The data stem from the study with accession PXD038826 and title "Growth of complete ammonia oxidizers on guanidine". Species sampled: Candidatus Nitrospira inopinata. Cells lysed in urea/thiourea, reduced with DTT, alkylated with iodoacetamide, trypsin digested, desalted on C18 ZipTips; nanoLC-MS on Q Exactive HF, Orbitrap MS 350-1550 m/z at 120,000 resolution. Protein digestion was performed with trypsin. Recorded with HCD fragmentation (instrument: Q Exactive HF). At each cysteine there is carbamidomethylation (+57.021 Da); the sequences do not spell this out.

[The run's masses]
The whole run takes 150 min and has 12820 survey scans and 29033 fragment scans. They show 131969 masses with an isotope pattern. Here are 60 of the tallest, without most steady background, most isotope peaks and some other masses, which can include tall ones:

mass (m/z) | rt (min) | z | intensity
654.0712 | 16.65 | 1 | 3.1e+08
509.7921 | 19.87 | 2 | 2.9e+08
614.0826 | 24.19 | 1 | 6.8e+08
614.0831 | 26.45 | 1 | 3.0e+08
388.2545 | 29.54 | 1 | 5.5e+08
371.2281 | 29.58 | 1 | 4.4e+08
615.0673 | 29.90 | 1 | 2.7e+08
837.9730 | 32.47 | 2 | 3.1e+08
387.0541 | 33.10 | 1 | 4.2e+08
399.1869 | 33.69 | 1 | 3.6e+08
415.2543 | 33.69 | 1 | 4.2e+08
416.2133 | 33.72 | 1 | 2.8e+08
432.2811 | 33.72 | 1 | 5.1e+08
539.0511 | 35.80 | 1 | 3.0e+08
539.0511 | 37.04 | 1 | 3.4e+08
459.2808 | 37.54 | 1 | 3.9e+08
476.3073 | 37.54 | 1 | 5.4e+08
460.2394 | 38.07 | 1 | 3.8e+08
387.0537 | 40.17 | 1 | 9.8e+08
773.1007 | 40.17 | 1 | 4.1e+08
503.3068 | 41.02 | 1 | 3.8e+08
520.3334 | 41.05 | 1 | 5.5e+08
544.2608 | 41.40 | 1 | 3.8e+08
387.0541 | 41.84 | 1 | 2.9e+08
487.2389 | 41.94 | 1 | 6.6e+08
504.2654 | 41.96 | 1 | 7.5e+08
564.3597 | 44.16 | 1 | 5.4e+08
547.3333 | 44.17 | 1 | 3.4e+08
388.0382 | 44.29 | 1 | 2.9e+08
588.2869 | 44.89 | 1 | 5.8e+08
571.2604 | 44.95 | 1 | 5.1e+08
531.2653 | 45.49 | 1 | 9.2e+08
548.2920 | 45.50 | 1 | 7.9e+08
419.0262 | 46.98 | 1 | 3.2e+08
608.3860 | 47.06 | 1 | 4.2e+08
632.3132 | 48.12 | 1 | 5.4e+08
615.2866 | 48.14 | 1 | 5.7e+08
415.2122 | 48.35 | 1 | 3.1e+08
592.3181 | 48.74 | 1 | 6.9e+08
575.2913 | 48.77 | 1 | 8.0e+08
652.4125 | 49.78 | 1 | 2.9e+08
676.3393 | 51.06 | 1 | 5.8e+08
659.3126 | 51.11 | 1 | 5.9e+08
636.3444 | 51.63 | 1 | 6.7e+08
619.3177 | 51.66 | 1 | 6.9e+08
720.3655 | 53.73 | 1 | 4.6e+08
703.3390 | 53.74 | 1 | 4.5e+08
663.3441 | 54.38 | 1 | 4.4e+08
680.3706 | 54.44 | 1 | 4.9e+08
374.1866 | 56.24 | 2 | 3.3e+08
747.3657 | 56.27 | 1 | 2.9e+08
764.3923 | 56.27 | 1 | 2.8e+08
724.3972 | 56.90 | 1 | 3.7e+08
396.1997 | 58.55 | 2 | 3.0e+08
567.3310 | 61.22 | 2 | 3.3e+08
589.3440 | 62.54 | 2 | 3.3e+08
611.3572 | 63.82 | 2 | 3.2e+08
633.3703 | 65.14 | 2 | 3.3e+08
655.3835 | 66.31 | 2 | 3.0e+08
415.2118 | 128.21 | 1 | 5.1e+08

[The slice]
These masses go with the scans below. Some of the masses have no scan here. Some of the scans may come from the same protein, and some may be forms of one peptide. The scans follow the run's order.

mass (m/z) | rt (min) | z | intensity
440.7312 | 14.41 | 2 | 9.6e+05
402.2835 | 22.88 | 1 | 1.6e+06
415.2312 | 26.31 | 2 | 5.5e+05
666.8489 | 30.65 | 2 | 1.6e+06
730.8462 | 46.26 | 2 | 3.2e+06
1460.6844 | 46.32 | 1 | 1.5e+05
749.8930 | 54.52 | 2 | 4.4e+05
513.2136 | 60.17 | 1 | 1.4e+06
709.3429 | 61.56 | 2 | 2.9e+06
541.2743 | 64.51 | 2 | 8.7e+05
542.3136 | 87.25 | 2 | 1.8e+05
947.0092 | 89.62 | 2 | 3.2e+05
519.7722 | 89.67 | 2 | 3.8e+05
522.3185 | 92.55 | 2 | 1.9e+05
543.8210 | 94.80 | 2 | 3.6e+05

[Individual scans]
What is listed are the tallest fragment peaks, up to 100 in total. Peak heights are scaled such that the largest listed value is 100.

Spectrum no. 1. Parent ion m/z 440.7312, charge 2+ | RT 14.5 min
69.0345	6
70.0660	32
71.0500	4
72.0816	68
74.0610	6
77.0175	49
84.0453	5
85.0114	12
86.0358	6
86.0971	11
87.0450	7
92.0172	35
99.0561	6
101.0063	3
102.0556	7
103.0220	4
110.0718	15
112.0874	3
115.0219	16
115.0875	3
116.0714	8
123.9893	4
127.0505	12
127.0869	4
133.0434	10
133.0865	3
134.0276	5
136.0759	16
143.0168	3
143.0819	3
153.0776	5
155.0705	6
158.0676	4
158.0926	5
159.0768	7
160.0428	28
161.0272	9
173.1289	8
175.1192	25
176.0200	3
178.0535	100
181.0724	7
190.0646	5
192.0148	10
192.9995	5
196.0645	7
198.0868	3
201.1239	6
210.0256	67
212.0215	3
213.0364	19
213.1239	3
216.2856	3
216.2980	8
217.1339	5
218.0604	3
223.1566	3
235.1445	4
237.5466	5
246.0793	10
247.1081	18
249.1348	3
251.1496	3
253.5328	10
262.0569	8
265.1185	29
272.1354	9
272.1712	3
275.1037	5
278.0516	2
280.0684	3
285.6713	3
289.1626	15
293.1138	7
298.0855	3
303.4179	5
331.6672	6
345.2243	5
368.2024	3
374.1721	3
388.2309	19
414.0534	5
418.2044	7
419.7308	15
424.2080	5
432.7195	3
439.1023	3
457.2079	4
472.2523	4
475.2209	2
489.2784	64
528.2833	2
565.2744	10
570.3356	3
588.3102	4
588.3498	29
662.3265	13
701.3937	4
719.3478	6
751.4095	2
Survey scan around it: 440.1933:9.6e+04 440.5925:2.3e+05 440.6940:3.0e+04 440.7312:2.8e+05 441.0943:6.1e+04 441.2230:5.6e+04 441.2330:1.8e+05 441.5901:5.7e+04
Fragment ions: 175.12 -> y1+ +R, 289.16 -> y2+ +N, 388.23 -> y3+ +V, 489.28 -> y4+ +T, 588.35 -> y5+ +V, 751.41 -> y6+ +Y, 293.11 -> b2+ +EY, 158.09 -> y1-NH3+, 272.14 -> y2-NH3+, 472.25 -> y4-NH3+, 570.34 -> y5-H2O+, 285.67 -> y5-H2O++, 275.10 -> b2-H2O+, 374.17 -> b3-H2O+, 475.22 -> b4-H2O+, 102.06 -> a1+, 265.12 -> a2+, 72.08 -> immonium V, 74.06 -> immonium T, 84.05 -> immonium E-H2O, 112.09 -> immonium R-NH3, 136.08 -> immonium Y
Leading candidate: EYVTVNR
Conf.: very strong, 99%
Protein: Acyl-[acyl-carrier-protein]--UDP-N-acetylglucosamine O-acyltransferase (lpxA, A0A0S4KXR1, Candidatus Nitrospira)

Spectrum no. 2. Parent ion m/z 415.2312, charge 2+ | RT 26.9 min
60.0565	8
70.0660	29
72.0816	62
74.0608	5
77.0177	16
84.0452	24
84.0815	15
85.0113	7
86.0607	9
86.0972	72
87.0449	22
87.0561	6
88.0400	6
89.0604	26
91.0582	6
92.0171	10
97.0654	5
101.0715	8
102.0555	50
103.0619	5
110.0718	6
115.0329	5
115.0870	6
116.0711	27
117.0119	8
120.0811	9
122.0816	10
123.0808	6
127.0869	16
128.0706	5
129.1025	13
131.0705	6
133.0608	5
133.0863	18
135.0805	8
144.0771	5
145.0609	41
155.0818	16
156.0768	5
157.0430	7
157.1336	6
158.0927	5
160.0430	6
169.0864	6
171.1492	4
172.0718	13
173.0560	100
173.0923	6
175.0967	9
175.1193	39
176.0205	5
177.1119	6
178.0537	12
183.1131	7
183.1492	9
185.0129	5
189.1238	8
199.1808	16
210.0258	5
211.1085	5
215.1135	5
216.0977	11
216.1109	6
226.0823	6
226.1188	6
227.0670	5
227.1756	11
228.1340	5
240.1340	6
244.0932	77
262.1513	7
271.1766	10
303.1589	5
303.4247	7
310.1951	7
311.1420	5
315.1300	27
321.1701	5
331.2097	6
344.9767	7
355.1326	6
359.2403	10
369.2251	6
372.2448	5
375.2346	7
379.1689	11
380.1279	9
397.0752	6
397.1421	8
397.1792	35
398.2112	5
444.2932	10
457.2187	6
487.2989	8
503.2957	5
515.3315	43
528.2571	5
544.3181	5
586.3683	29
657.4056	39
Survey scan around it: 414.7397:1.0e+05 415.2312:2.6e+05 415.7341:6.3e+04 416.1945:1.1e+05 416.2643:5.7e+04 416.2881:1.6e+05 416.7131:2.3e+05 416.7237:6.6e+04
Fragment ions: 175.12 -> y1+ +R, 359.24 -> y3+ +AI, 515.33 -> y5+ +VG, 586.37 -> y6+ +A, 657.41 -> y7+ +A, 173.06 -> b1+ +[+43.0058]-E, 244.09 -> b2+ +A, 315.13 -> b3+ +A, 158.09 -> y1-NH3+, 271.18 -> y2-NH3+, 226.08 -> b2-H2O+, 145.06 -> a1+, 216.10 -> a2+, 228.13 -> internal AVG, 72.08 -> immonium V, 84.05 -> immonium E-H2O, 86.10 -> immonium L/I, 102.06 -> immonium E
Leading candidate: [+43.0058]-EAAVGAIR
Conf.: strong, 90%
Protein: DUF255 domain-containing protein (NITINOP_2315, A0A0S4KSG6, Candidatus Nitrospira)

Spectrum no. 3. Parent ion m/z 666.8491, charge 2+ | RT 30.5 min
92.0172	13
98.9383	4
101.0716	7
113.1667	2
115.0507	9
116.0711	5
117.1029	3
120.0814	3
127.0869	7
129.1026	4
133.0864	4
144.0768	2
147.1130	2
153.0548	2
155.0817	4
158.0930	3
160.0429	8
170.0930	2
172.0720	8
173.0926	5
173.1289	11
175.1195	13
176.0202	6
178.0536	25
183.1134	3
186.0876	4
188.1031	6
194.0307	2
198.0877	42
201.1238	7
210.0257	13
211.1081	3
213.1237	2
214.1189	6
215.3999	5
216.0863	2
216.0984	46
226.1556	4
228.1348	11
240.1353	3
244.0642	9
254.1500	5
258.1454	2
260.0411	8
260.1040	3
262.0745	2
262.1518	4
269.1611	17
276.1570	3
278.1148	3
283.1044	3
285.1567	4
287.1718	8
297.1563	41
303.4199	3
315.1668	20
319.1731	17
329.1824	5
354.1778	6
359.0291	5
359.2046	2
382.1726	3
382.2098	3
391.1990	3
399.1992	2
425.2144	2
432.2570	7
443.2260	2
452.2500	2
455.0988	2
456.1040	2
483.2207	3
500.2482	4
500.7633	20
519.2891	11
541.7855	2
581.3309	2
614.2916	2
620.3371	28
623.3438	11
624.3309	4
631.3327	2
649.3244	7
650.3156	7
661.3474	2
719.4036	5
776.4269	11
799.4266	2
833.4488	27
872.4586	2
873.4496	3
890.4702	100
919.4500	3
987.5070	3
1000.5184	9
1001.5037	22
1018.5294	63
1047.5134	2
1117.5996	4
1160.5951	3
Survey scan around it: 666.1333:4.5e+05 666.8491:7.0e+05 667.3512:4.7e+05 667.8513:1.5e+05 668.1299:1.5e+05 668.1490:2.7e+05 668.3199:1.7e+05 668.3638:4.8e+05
Fragment ions: 175.12 -> y1+ +R, 262.15 -> y2+ +S, 319.17 -> y3+ +G, 432.26 -> y4+ +I, 519.29 -> y5+ +S, 620.34 -> y6+ +T, 719.40 -> y7+ +V, 776.43 -> y8+ +G, 833.45 -> y9+ +G, 890.47 -> y10+ +G, 1018.53 -> y11+ +Q, 1117.60 -> y12+ +V, 115.05 -> b1+ +[+43.0058]-A, 216.10 -> b2+ +T, 315.17 -> b3+ +V, 443.23 -> b4+ +Q, 500.25 -> b5+ +G, 614.29 -> b7+ +GG, 158.09 -> y1-NH3+, 872.46 -> y10-H2O+, 873.45 -> y10-NH3+, 1000.52 -> y11-H2O+, 1001.50 -> y11-NH3+, 500.76 -> y11-H2O++, 198.09 -> b2-H2O+, 297.16 -> b3-H2O+, 425.21 -> b4-H2O+, 483.22 -> b5-NH3+, 188.10 -> a2+, 287.17 -> a3+, 172.07 -> internal GGG, 173.13 -> internal TV-CO, 183.11 -> internal TV-H2O, 186.09 -> internal QG, 201.12 -> internal TV, 214.12 -> internal GGV, 228.13 -> internal VQ, 240.14 -> internal GVT-H2O, 258.15 -> internal GVT, 285.16 -> internal VQG, 329.18 -> internal TVQ, 101.07 -> immonium Q
Leading candidate: [+43.0058]-ATVQGGGVTSIGSR
Conf.: moderate, 80%
Not ruled out: none of these (very weak, 20%)
Protein: Acyl-[acyl-carrier-protein]--UDP-N-acetylglucosamine O-acyltransferase (lpxA, A0A0S4KXR1, Candidatus Nitrospira), if the peptide is right

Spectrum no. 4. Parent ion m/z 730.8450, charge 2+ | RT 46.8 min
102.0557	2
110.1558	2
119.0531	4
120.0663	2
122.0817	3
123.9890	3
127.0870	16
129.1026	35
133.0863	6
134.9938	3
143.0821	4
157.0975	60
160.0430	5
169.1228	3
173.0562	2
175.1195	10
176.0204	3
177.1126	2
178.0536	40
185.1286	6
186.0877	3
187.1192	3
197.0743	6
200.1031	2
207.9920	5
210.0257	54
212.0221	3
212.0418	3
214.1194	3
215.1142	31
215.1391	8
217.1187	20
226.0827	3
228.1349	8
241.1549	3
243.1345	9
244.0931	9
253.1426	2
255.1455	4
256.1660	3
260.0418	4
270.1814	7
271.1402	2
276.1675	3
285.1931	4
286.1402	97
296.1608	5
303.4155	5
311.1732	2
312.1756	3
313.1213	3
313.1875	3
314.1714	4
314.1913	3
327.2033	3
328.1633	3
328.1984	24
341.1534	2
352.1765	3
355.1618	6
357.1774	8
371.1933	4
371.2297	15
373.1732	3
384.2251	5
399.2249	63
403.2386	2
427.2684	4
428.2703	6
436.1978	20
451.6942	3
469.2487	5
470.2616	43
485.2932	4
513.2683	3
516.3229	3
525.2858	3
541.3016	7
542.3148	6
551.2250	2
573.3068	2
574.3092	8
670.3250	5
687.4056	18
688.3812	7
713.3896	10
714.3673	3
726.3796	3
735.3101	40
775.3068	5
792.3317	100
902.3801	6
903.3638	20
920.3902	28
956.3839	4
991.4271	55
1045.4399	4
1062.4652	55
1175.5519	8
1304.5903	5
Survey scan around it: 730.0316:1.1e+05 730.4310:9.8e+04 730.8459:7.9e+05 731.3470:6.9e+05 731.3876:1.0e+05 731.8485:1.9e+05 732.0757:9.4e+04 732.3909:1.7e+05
Fragment ions: 175.12 -> y1+ +R, 276.17 -> y2+ +T, 436.20 -> y3+ +C, 551.23 -> y4+ +D, 735.31 -> y6+ +PS, 792.33 -> y7+ +G, 920.39 -> y8+ +Q, 991.43 -> y9+ +A, 1062.47 -> y10+ +A, 1175.55 -> y11+ +I, 1304.59 -> y12+ +E, 157.10 -> b1+ +[+43.0058]-I, 286.14 -> b2+ +E, 399.22 -> b3+ +I, 470.26 -> b4+ +A, 541.30 -> b5+ +A, 726.38 -> b7+ +QG, 775.31 -> y7-NH3+, 902.38 -> y8-H2O+, 903.36 -> y8-NH3+, 451.69 -> y8-H2O++, 1045.44 -> y10-NH3+, 129.10 -> a1+, 371.23 -> a3+, 143.08 -> internal AA, 185.13 -> internal IA, 186.09 -> internal QG, 200.10 -> internal AQ, 215.14 -> internal EI-CO, 243.13 -> internal EI, 256.17 -> internal IAA, 271.14 -> internal AAQ, 296.16 -> internal EIA-H2O, 314.17 -> internal EIA, 328.16 -> internal AAQG, 384.23 -> internal IAAQ, 102.06 -> immonium E
Leading candidate: [+43.0058]-IEIAAQGPSDCTR
Conf.: strong, 90%
Protein: Uncharacterized protein (NITINOP_2915, A0A0S4KVQ3, Candidatus Nitrospira)

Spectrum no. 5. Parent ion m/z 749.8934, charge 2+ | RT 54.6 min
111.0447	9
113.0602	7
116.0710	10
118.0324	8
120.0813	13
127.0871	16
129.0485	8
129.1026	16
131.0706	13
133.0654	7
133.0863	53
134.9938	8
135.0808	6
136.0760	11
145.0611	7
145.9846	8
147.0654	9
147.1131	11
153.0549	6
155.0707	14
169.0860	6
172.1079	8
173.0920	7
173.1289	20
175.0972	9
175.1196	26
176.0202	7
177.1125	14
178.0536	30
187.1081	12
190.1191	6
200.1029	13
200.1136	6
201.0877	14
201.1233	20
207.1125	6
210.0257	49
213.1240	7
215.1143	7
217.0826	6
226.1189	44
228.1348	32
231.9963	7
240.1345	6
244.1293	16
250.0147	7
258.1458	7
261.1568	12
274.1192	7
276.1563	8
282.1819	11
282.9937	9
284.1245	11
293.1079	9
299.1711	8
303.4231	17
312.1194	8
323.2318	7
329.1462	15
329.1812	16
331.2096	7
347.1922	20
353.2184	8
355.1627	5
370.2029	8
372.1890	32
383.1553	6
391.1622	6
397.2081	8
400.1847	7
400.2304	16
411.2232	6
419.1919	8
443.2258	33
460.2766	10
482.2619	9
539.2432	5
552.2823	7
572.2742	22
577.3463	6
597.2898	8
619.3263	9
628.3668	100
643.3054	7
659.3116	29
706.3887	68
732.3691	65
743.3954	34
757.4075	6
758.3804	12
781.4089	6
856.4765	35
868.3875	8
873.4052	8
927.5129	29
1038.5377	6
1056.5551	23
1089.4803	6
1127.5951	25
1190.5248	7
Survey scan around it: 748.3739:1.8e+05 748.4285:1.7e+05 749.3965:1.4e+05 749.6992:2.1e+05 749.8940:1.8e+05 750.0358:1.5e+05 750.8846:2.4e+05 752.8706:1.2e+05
Fragment ions: 147.11 -> y1+ +K, 276.16 -> y2+ +E, 347.19 -> y3+ +A, 460.28 -> y4+ +L, 628.37 -> y6+ +PA, 743.40 -> y7+ +D, 856.48 -> y8+ +I, 927.51 -> y9+ +A, 1056.56 -> y10+ +E, 1127.60 -> y11+ +A, 145.06 -> b1+ +[+43.0058]-T, 244.13 -> b2+ +V, 372.19 -> b3+ +Q, 443.23 -> b4+ +A, 572.27 -> b5+ +E, 643.31 -> b6+ +A, 129.10 -> y1-H2O+, 258.15 -> y2-H2O+, 329.18 -> y3-H2O+, 1038.54 -> y10-H2O+, 619.33 -> y12-H2O++, 226.12 -> b2-H2O+, 355.16 -> b3-NH3+, 282.18 -> internal PAL, 284.12 -> internal DPA, 299.17 -> internal VQA, 329.15 -> internal QAE, 353.22 -> internal PALA, 397.21 -> internal AIDP, 400.18 -> internal QAEA, 482.26 -> internal PALAE
Leading candidate: [+43.0058]-TVQAEAIDPALAEK
Conf.: strong, 90%
Protein: Polyribonucleotide nucleotidyltransferase (pnp, A0A0S4KMU0, Candidatus Nitrospira)

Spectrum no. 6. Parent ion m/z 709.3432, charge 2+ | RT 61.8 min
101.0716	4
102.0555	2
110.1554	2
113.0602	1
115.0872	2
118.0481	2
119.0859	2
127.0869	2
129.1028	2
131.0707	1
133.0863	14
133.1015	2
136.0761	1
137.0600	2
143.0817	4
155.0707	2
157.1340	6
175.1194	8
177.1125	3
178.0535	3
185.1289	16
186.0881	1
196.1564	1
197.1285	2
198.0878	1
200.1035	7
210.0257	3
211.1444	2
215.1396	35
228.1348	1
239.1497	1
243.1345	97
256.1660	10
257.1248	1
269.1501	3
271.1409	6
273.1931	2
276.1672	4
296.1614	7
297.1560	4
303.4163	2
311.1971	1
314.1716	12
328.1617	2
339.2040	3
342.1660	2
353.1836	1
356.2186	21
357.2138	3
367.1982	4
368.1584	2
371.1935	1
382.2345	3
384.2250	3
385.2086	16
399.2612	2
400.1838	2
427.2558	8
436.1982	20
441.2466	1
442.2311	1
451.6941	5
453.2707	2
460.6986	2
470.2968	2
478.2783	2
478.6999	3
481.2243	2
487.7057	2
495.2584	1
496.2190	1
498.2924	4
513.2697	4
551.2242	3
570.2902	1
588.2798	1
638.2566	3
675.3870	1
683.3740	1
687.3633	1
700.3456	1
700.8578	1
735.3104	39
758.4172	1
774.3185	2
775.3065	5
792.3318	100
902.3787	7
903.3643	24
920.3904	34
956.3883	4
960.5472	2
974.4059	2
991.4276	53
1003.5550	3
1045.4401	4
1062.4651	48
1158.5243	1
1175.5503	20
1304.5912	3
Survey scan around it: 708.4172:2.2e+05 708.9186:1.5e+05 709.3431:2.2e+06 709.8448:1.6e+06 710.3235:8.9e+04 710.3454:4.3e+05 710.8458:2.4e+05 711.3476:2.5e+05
Compared with scan 4, the neutral mass is about 43.00 Da lighter. Shared peaks include that scan's y4+, y6+, y7+, y8+, y9+, y10+, y11+ and y12+. Shifted by that mass: scan 4's b2+ to 243.13, b3+ to 356.22, b4+ to 427.26, b5+ to 498.29, b7+ to 683.37.
Fragment ions: 175.12 -> y1+ +R, 276.17 -> y2+ +T, 436.20 -> y3+ +C, 551.22 -> y4+ +D, 638.26 -> y5+ +S, 735.31 -> y6+ +P, 368.16 -> y6++, 792.33 -> y7+ +G, 920.39 -> y8+ +Q, 460.70 -> y8++, 991.43 -> y9+ +A, 496.22 -> y9++, 1062.47 -> y10+ +A, 1175.55 -> y11+ +I, 588.28 -> y11++, 1304.59 -> y12+ +E, 243.13 -> b2+ +IE, 356.22 -> b3+ +I, 427.26 -> b4+ +A, 498.29 -> b5+ +A, 683.37 -> b7+ +QG, 774.32 -> y7-H2O+, 775.31 -> y7-NH3+, 902.38 -> y8-H2O+, 903.36 -> y8-NH3+, 451.69 -> y8-H2O++, 974.41 -> y9-NH3+, 487.71 -> y9-NH3++, 1045.44 -> y10-NH3+, 1158.52 -> y11-NH3+, 215.14 -> a2+, 399.26 -> a4+, 470.30 -> a5+, 115.09 -> internal AA-CO, 143.08 -> internal AA, 157.13 -> internal IA-CO, 185.13 -> internal IA, 186.09 -> internal QG, 200.10 -> internal AQ, 256.17 -> internal IAA, 257.12 -> internal AQG, 271.14 -> internal AAQ, 296.16 -> internal EIA-H2O, 314.17 -> internal EIA, 328.16 -> internal AAQG, 384.23 -> internal IAAQ, 385.21 -> internal EIAA, 101.07 -> immonium Q, 102.06 -> immonium E
Leading candidate: IEIAAQGPSDCTR
Conf.: very strong, 99%
Protein: Uncharacterized protein (NITINOP_2915, A0A0S4KVQ3, Candidatus Nitrospira)

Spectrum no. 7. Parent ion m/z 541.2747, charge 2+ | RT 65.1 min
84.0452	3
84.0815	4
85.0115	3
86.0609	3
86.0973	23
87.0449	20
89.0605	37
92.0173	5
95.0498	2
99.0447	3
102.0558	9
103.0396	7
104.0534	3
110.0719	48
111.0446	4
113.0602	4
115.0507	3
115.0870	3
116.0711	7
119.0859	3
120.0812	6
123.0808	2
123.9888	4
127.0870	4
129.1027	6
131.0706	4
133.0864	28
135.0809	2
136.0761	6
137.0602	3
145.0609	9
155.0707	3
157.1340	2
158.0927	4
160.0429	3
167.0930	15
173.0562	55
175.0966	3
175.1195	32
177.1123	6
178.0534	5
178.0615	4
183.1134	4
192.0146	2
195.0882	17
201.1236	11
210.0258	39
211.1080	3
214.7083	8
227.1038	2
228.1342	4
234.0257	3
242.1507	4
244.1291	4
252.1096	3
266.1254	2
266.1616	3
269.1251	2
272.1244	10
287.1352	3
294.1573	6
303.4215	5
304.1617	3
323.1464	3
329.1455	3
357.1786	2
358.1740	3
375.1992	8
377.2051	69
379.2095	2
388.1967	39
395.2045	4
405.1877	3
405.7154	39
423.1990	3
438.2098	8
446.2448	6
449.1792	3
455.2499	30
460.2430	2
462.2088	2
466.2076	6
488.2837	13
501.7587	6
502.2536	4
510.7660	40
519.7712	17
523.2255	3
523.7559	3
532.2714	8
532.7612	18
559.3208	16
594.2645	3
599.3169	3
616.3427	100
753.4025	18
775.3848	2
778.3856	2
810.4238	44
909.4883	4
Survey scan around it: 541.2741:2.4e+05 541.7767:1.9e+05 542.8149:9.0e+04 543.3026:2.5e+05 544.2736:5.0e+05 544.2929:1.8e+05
Fragment ions: 175.12 -> y1+ +R, 304.16 -> y2+ +E, 375.20 -> y3+ +A, 488.28 -> y4+ +L, 559.32 -> y5+ +A, 616.34 -> y6+ +G, 753.40 -> y7+ +H, 377.21 -> y7++, 810.42 -> y8+ +G, 405.72 -> y8++, 909.49 -> y9+ +V, 455.25 -> y9++, 173.06 -> b1+ +[+43.0058]-E, 272.12 -> b2+ +V, 329.15 -> b3+ +G, 466.21 -> b4+ +H, 523.23 -> b5+ +G, 594.26 -> b6+ +A, 778.39 -> b8+ +LA, 158.09 -> y1-NH3+, 287.14 -> y2-NH3+, 358.17 -> y3-NH3+, 599.32 -> y6-NH3+, 446.24 -> y9-H2O++, 145.06 -> a1+, 244.13 -> a2+, 438.21 -> a4+, 532.27 -> prec-H2O++, 532.76 -> prec-NH3++, 167.09 -> internal GH-CO, 195.09 -> internal GH, 242.15 -> internal GAL, 252.11 -> internal GHG, 266.13 -> internal HGA, 294.16 -> internal VGH, 323.15 -> internal GHGA, 379.21 -> internal HGAL, 84.05 -> immonium E-H2O, 86.10 -> immonium L/I, 102.06 -> immonium E, 110.07 -> immonium H
Leading candidate: [+43.0058]-EVGHGALAER
Conf.: strong, 90%
Protein: Polyribonucleotide nucleotidyltransferase (pnp, A0A0S4KMU0, Candidatus Nitrospira)

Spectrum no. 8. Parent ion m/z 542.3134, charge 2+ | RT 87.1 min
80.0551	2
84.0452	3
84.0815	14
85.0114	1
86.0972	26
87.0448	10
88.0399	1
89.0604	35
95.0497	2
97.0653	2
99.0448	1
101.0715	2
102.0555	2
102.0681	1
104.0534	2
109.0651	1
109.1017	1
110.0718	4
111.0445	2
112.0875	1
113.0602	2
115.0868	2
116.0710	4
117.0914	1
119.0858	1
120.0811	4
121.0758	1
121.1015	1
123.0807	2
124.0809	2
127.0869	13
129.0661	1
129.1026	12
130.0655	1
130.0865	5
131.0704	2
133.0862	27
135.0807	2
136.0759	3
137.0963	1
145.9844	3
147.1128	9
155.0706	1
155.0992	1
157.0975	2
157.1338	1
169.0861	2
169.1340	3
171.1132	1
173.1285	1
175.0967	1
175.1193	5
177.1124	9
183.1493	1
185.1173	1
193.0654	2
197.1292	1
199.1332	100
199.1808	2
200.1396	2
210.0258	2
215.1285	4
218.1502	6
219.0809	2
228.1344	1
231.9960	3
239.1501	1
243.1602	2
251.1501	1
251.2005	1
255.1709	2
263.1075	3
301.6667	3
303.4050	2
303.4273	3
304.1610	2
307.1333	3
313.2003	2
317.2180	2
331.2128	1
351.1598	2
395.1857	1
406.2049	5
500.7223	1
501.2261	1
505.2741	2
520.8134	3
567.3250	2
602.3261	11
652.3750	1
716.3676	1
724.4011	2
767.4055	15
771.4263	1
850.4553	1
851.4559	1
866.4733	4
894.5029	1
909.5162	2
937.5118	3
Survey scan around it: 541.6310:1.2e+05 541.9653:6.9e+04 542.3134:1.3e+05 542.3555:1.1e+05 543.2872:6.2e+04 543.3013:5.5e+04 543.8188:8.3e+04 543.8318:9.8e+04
Fragment ions: 147.11 -> y1+ +K, 218.15 -> y2+ +A, 317.22 -> y3+ +V, 771.43 -> y7+, 157.10 -> b1+ +[+43.0058]-L, 313.20 -> b2+ +R, 652.38 -> b5+ +PIE, 767.41 -> b6+ +D, 866.47 -> b7+ +V, 937.51 -> b8+ +A, 130.09 -> y1-NH3+, 200.14 -> y2-H2O+, 909.52 -> y8-H2O+, 129.10 -> a1+, 84.05 -> immonium E-H2O, 84.08 -> immonium K-NH3, 86.10 -> immonium L/I, 88.04 -> immonium D, 102.06 -> immonium E, 112.09 -> immonium R-NH3
Leading candidate: [+43.0058]-LRPIEDVAK
Conf.: weak, 60%
Not ruled out: none of these (weak, 40%)
Protein: DUF255 domain-containing protein (NITINOP_2315, A0A0S4KSG6, Candidatus Nitrospira), if the peptide is right

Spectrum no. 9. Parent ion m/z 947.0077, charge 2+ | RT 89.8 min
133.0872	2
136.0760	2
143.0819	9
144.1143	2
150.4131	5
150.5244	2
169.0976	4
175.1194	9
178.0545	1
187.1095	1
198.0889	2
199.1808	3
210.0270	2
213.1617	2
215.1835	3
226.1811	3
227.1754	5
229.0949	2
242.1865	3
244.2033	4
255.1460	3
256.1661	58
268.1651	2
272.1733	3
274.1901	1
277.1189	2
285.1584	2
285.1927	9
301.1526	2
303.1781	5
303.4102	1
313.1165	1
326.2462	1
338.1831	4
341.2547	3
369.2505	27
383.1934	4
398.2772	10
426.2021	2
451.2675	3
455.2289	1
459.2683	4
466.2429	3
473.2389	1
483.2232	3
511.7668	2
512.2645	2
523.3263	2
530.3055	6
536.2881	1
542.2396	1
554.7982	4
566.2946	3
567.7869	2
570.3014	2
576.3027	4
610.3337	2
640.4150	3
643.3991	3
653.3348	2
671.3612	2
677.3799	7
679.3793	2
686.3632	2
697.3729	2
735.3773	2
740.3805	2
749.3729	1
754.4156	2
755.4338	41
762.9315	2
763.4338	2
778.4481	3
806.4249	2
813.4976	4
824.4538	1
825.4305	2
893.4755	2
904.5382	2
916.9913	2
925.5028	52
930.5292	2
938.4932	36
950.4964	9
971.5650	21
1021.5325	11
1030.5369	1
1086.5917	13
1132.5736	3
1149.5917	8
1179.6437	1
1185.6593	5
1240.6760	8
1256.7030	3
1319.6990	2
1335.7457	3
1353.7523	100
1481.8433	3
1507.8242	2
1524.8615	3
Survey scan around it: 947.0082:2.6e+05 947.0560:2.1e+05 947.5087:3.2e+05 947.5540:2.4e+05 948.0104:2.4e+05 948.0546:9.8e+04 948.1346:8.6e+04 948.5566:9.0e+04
Fragment ions: 175.12 -> y1+ +R, 272.17 -> y2+ +P, 640.42 -> y6+, 1030.54 -> y9+ +TCE, 1240.68 -> y11+ +PI, 755.43 -> y13++ +IR, 198.09 -> b2+ +[+43.0058]-GP, 653.33 -> b6+, 255.15 -> y2-NH3+, 938.49 -> prec-NH3++
Leading candidate: [+43.0058]-GPADIRPITCEVGVLPR
Conf.: very weak, 35%
Not ruled out: none of these (moderate, 65%)
Protein: Polyribonucleotide nucleotidyltransferase (pnp, A0A0S4KMU0, Candidatus Nitrospira), if the peptide is right

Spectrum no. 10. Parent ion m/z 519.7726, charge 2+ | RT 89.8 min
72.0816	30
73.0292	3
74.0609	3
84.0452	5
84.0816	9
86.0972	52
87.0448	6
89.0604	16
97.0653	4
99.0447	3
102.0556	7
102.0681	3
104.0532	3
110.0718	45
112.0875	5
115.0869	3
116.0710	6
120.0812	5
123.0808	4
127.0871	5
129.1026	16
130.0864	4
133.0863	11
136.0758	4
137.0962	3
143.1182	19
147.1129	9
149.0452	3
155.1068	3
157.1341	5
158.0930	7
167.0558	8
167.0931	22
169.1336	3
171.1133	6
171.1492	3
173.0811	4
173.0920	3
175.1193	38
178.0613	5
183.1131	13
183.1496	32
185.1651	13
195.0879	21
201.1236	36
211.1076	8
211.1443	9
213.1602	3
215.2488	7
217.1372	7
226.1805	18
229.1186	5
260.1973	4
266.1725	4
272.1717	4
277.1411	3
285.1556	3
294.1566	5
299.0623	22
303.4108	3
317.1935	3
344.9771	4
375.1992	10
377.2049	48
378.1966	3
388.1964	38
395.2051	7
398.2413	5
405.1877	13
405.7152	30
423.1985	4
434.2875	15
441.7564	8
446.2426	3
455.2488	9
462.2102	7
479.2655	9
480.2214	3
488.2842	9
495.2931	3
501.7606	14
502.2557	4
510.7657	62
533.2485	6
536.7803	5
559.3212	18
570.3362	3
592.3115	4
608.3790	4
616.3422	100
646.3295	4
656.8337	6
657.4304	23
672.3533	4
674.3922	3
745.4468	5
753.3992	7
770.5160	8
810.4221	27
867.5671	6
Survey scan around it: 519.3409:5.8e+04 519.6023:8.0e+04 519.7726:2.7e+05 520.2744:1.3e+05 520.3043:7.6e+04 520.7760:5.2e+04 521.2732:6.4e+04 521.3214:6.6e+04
Compared with scan 7, the neutral mass is about 43.00 Da lighter. Shared peaks include that scan's y4+, y5+, y6+, y7+, y7++, y8+, y8++ and y9++. Shifted by that mass: that scan's b2+ to 229.12, b4+ to 423.20, b5+ to 480.22.
Fragment ions: 175.12 -> y1+ +R, 375.20 -> y3+ +AE, 488.28 -> y4+ +L, 559.32 -> y5+ +A, 616.34 -> y6+ +G, 753.40 -> y7+ +H, 377.20 -> y7++, 810.42 -> y8+ +G, 405.72 -> y8++, 455.25 -> y9++ +V, 229.12 -> b2+ +EV, 423.20 -> b4+ +GH, 480.22 -> b5+ +G, 158.09 -> y1-NH3+, 446.24 -> y9-H2O++, 211.11 -> b2-H2O+, 405.19 -> b4-H2O+, 462.21 -> b5-H2O+, 533.25 -> b6-H2O+, 646.33 -> b7-H2O+, 102.06 -> a1+, 201.12 -> a2+, 395.21 -> a4+, 510.77 -> prec-H2O++, 167.09 -> internal GH-CO, 195.09 -> internal GH, 294.16 -> internal VGH, 72.08 -> immonium V, 84.05 -> immonium E-H2O, 86.10 -> immonium L/I, 110.07 -> immonium H, 112.09 -> immonium R-NH3
Leading candidate: EVGHGALAER
Conf.: very strong, 99%
Protein: Polyribonucleotide nucleotidyltransferase (pnp, A0A0S4KMU0, Candidatus Nitrospira)

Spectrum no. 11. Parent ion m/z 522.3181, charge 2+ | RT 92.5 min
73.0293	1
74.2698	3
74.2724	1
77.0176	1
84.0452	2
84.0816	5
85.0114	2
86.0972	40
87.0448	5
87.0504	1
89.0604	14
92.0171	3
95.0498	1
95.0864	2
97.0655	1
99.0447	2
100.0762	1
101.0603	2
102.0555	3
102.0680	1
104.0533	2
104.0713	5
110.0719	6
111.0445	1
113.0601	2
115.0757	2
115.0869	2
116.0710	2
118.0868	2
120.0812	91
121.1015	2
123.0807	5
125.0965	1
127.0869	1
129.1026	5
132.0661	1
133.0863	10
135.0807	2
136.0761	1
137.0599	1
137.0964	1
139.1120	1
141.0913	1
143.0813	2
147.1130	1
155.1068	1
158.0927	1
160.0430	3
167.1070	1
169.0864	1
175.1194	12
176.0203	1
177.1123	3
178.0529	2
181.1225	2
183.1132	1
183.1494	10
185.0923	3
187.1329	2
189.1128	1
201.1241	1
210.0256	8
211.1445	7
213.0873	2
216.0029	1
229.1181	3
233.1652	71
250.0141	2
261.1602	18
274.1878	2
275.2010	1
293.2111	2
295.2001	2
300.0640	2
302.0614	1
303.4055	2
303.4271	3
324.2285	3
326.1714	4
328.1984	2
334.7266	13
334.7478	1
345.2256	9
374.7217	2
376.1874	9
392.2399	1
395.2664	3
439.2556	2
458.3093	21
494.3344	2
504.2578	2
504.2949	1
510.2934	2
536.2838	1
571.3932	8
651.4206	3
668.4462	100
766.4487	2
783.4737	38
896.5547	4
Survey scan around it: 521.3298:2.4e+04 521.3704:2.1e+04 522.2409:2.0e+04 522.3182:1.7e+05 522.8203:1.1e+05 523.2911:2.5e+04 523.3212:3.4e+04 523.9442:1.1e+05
Fragment ions: 175.12 -> y1+ +R, 274.19 -> y2+ +V, 345.23 -> y3+ +A, 458.31 -> y4+ +L, 571.39 -> y5+ +I, 668.45 -> y6+ +P, 334.73 -> y6++, 783.47 -> y7+ +D, 392.24 -> y7++, 896.55 -> y8+ +L, 261.16 -> b2+ +FL, 376.19 -> b3+ +D, 158.09 -> y1-NH3+, 328.20 -> y3-NH3+, 651.42 -> y6-NH3+, 766.45 -> y7-NH3+, 233.17 -> a2+, 183.15 -> internal PI-CO, 185.09 -> internal DP-CO, 201.12 -> internal LD-CO, 211.14 -> internal PI, 213.09 -> internal DP, 229.12 -> internal LD, 324.23 -> internal PIL, 326.17 -> internal LDP, 395.27 -> internal PILA, 439.26 -> internal LDPI, 494.33 -> internal PILAV, 86.10 -> immonium L/I, 120.08 -> immonium F
Leading candidate: FLDPILAVR
Conf.: very strong, 99%
Protein: Chromosome partitioning protein ParB (NITINOP_1439, A0A0S4KTE9, Candidatus Nitrospira)

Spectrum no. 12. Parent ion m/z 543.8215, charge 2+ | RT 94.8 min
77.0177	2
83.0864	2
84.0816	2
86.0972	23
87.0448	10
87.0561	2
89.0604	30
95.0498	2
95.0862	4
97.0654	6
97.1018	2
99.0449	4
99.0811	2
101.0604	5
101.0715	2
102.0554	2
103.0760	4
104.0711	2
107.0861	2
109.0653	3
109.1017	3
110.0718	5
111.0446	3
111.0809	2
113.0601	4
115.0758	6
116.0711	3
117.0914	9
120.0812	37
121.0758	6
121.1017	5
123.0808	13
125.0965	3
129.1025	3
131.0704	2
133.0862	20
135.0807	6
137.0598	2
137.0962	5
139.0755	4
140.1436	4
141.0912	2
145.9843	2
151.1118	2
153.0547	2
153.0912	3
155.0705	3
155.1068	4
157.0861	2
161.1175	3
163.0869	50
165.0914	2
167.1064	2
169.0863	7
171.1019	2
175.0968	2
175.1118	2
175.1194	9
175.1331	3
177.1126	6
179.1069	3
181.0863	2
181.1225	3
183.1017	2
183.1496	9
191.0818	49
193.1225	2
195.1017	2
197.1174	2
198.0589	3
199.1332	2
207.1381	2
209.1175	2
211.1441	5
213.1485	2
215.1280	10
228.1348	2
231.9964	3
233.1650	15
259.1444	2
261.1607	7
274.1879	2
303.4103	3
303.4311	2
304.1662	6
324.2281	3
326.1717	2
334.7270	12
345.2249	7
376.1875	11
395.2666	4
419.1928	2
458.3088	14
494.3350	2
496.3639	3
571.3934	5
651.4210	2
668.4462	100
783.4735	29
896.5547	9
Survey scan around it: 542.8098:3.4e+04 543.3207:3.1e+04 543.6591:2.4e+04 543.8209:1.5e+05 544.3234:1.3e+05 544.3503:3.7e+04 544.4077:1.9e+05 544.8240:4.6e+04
Compared with scan 11, the neutral mass is about 43.01 Da heavier. The peaks in common include that scan's y2+, y3+, y4+, y5+, y6+, y6++, y7+ and y8+. Moved by the same mass: scan 11's b2+ to 304.17, b3+ to 419.19.
Fragment ions: 175.12 -> y1+ +R, 274.19 -> y2+ +V, 345.22 -> y3+ +A, 458.31 -> y4+ +L, 571.39 -> y5+ +I, 668.45 -> y6+ +P, 334.73 -> y6++, 783.47 -> y7+ +D, 896.55 -> y8+ +L, 191.08 -> b1+ +[+43.0058]-F, 304.17 -> b2+ +L, 419.19 -> b3+ +D, 651.42 -> y6-NH3+, 163.09 -> a1+, 183.15 -> internal PI-CO, 211.14 -> internal PI, 324.23 -> internal PIL, 326.17 -> internal LDP, 395.27 -> internal PILA, 494.34 -> internal PILAV, 86.10 -> immonium L/I, 120.08 -> immonium F
Leading candidate: [+43.0058]-FLDPILAVR
Conf.: strong, 90%
Protein: Chromosome partitioning protein ParB (NITINOP_1439, A0A0S4KTE9, Candidatus Nitrospira)

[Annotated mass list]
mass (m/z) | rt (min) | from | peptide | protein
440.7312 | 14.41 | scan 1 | EYVTVNR | lpxA
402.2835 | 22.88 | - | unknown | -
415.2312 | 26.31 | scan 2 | [+43.0058]-EAAVGAIR | DUF255 domain-containing protein (A0A0S4KSG6)
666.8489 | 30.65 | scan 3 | [+43.0058]-ATVQGGGVTSIGSR (uncertain) | lpxA, if the peptide is right
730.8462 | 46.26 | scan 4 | [+43.0058]-IEIAAQGPSDCTR | Uncharacterized protein (A0A0S4KVQ3)
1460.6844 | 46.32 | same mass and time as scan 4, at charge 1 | [+43.0058]-IEIAAQGPSDCTR | Uncharacterized protein (A0A0S4KVQ3)
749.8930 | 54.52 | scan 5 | [+43.0058]-TVQAEAIDPALAEK | pnp
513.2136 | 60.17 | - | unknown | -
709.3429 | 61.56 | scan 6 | IEIAAQGPSDCTR | Uncharacterized protein (A0A0S4KVQ3)
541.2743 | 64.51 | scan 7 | [+43.0058]-EVGHGALAER | pnp
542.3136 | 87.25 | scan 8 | [+43.0058]-LRPIEDVAK (uncertain) | DUF255 domain-containing protein (A0A0S4KSG6), if the peptide is right
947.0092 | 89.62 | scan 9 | [+43.0058]-GPADIRPITCEVGVLPR (only a guess) | pnp, if the peptide is right
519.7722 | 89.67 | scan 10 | EVGHGALAER | pnp
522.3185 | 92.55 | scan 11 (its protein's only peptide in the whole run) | FLDPILAVR | Chromosome partitioning protein ParB (A0A0S4KTE9) (rests on one peptide)
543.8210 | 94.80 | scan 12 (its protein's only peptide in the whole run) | [+43.0058]-FLDPILAVR | Chromosome partitioning protein ParB (A0A0S4KTE9) (rests on one peptide)

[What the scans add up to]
- Scans 5, 7 and 10: 2 peptides of Polyribonucleotide nucleotidyltransferase (pnp, A0A0S4KMU0, Candidatus Nitrospira). These scans cover residues 230-243 and 398-407 of its 703 residues. Scan 9 may belong here too.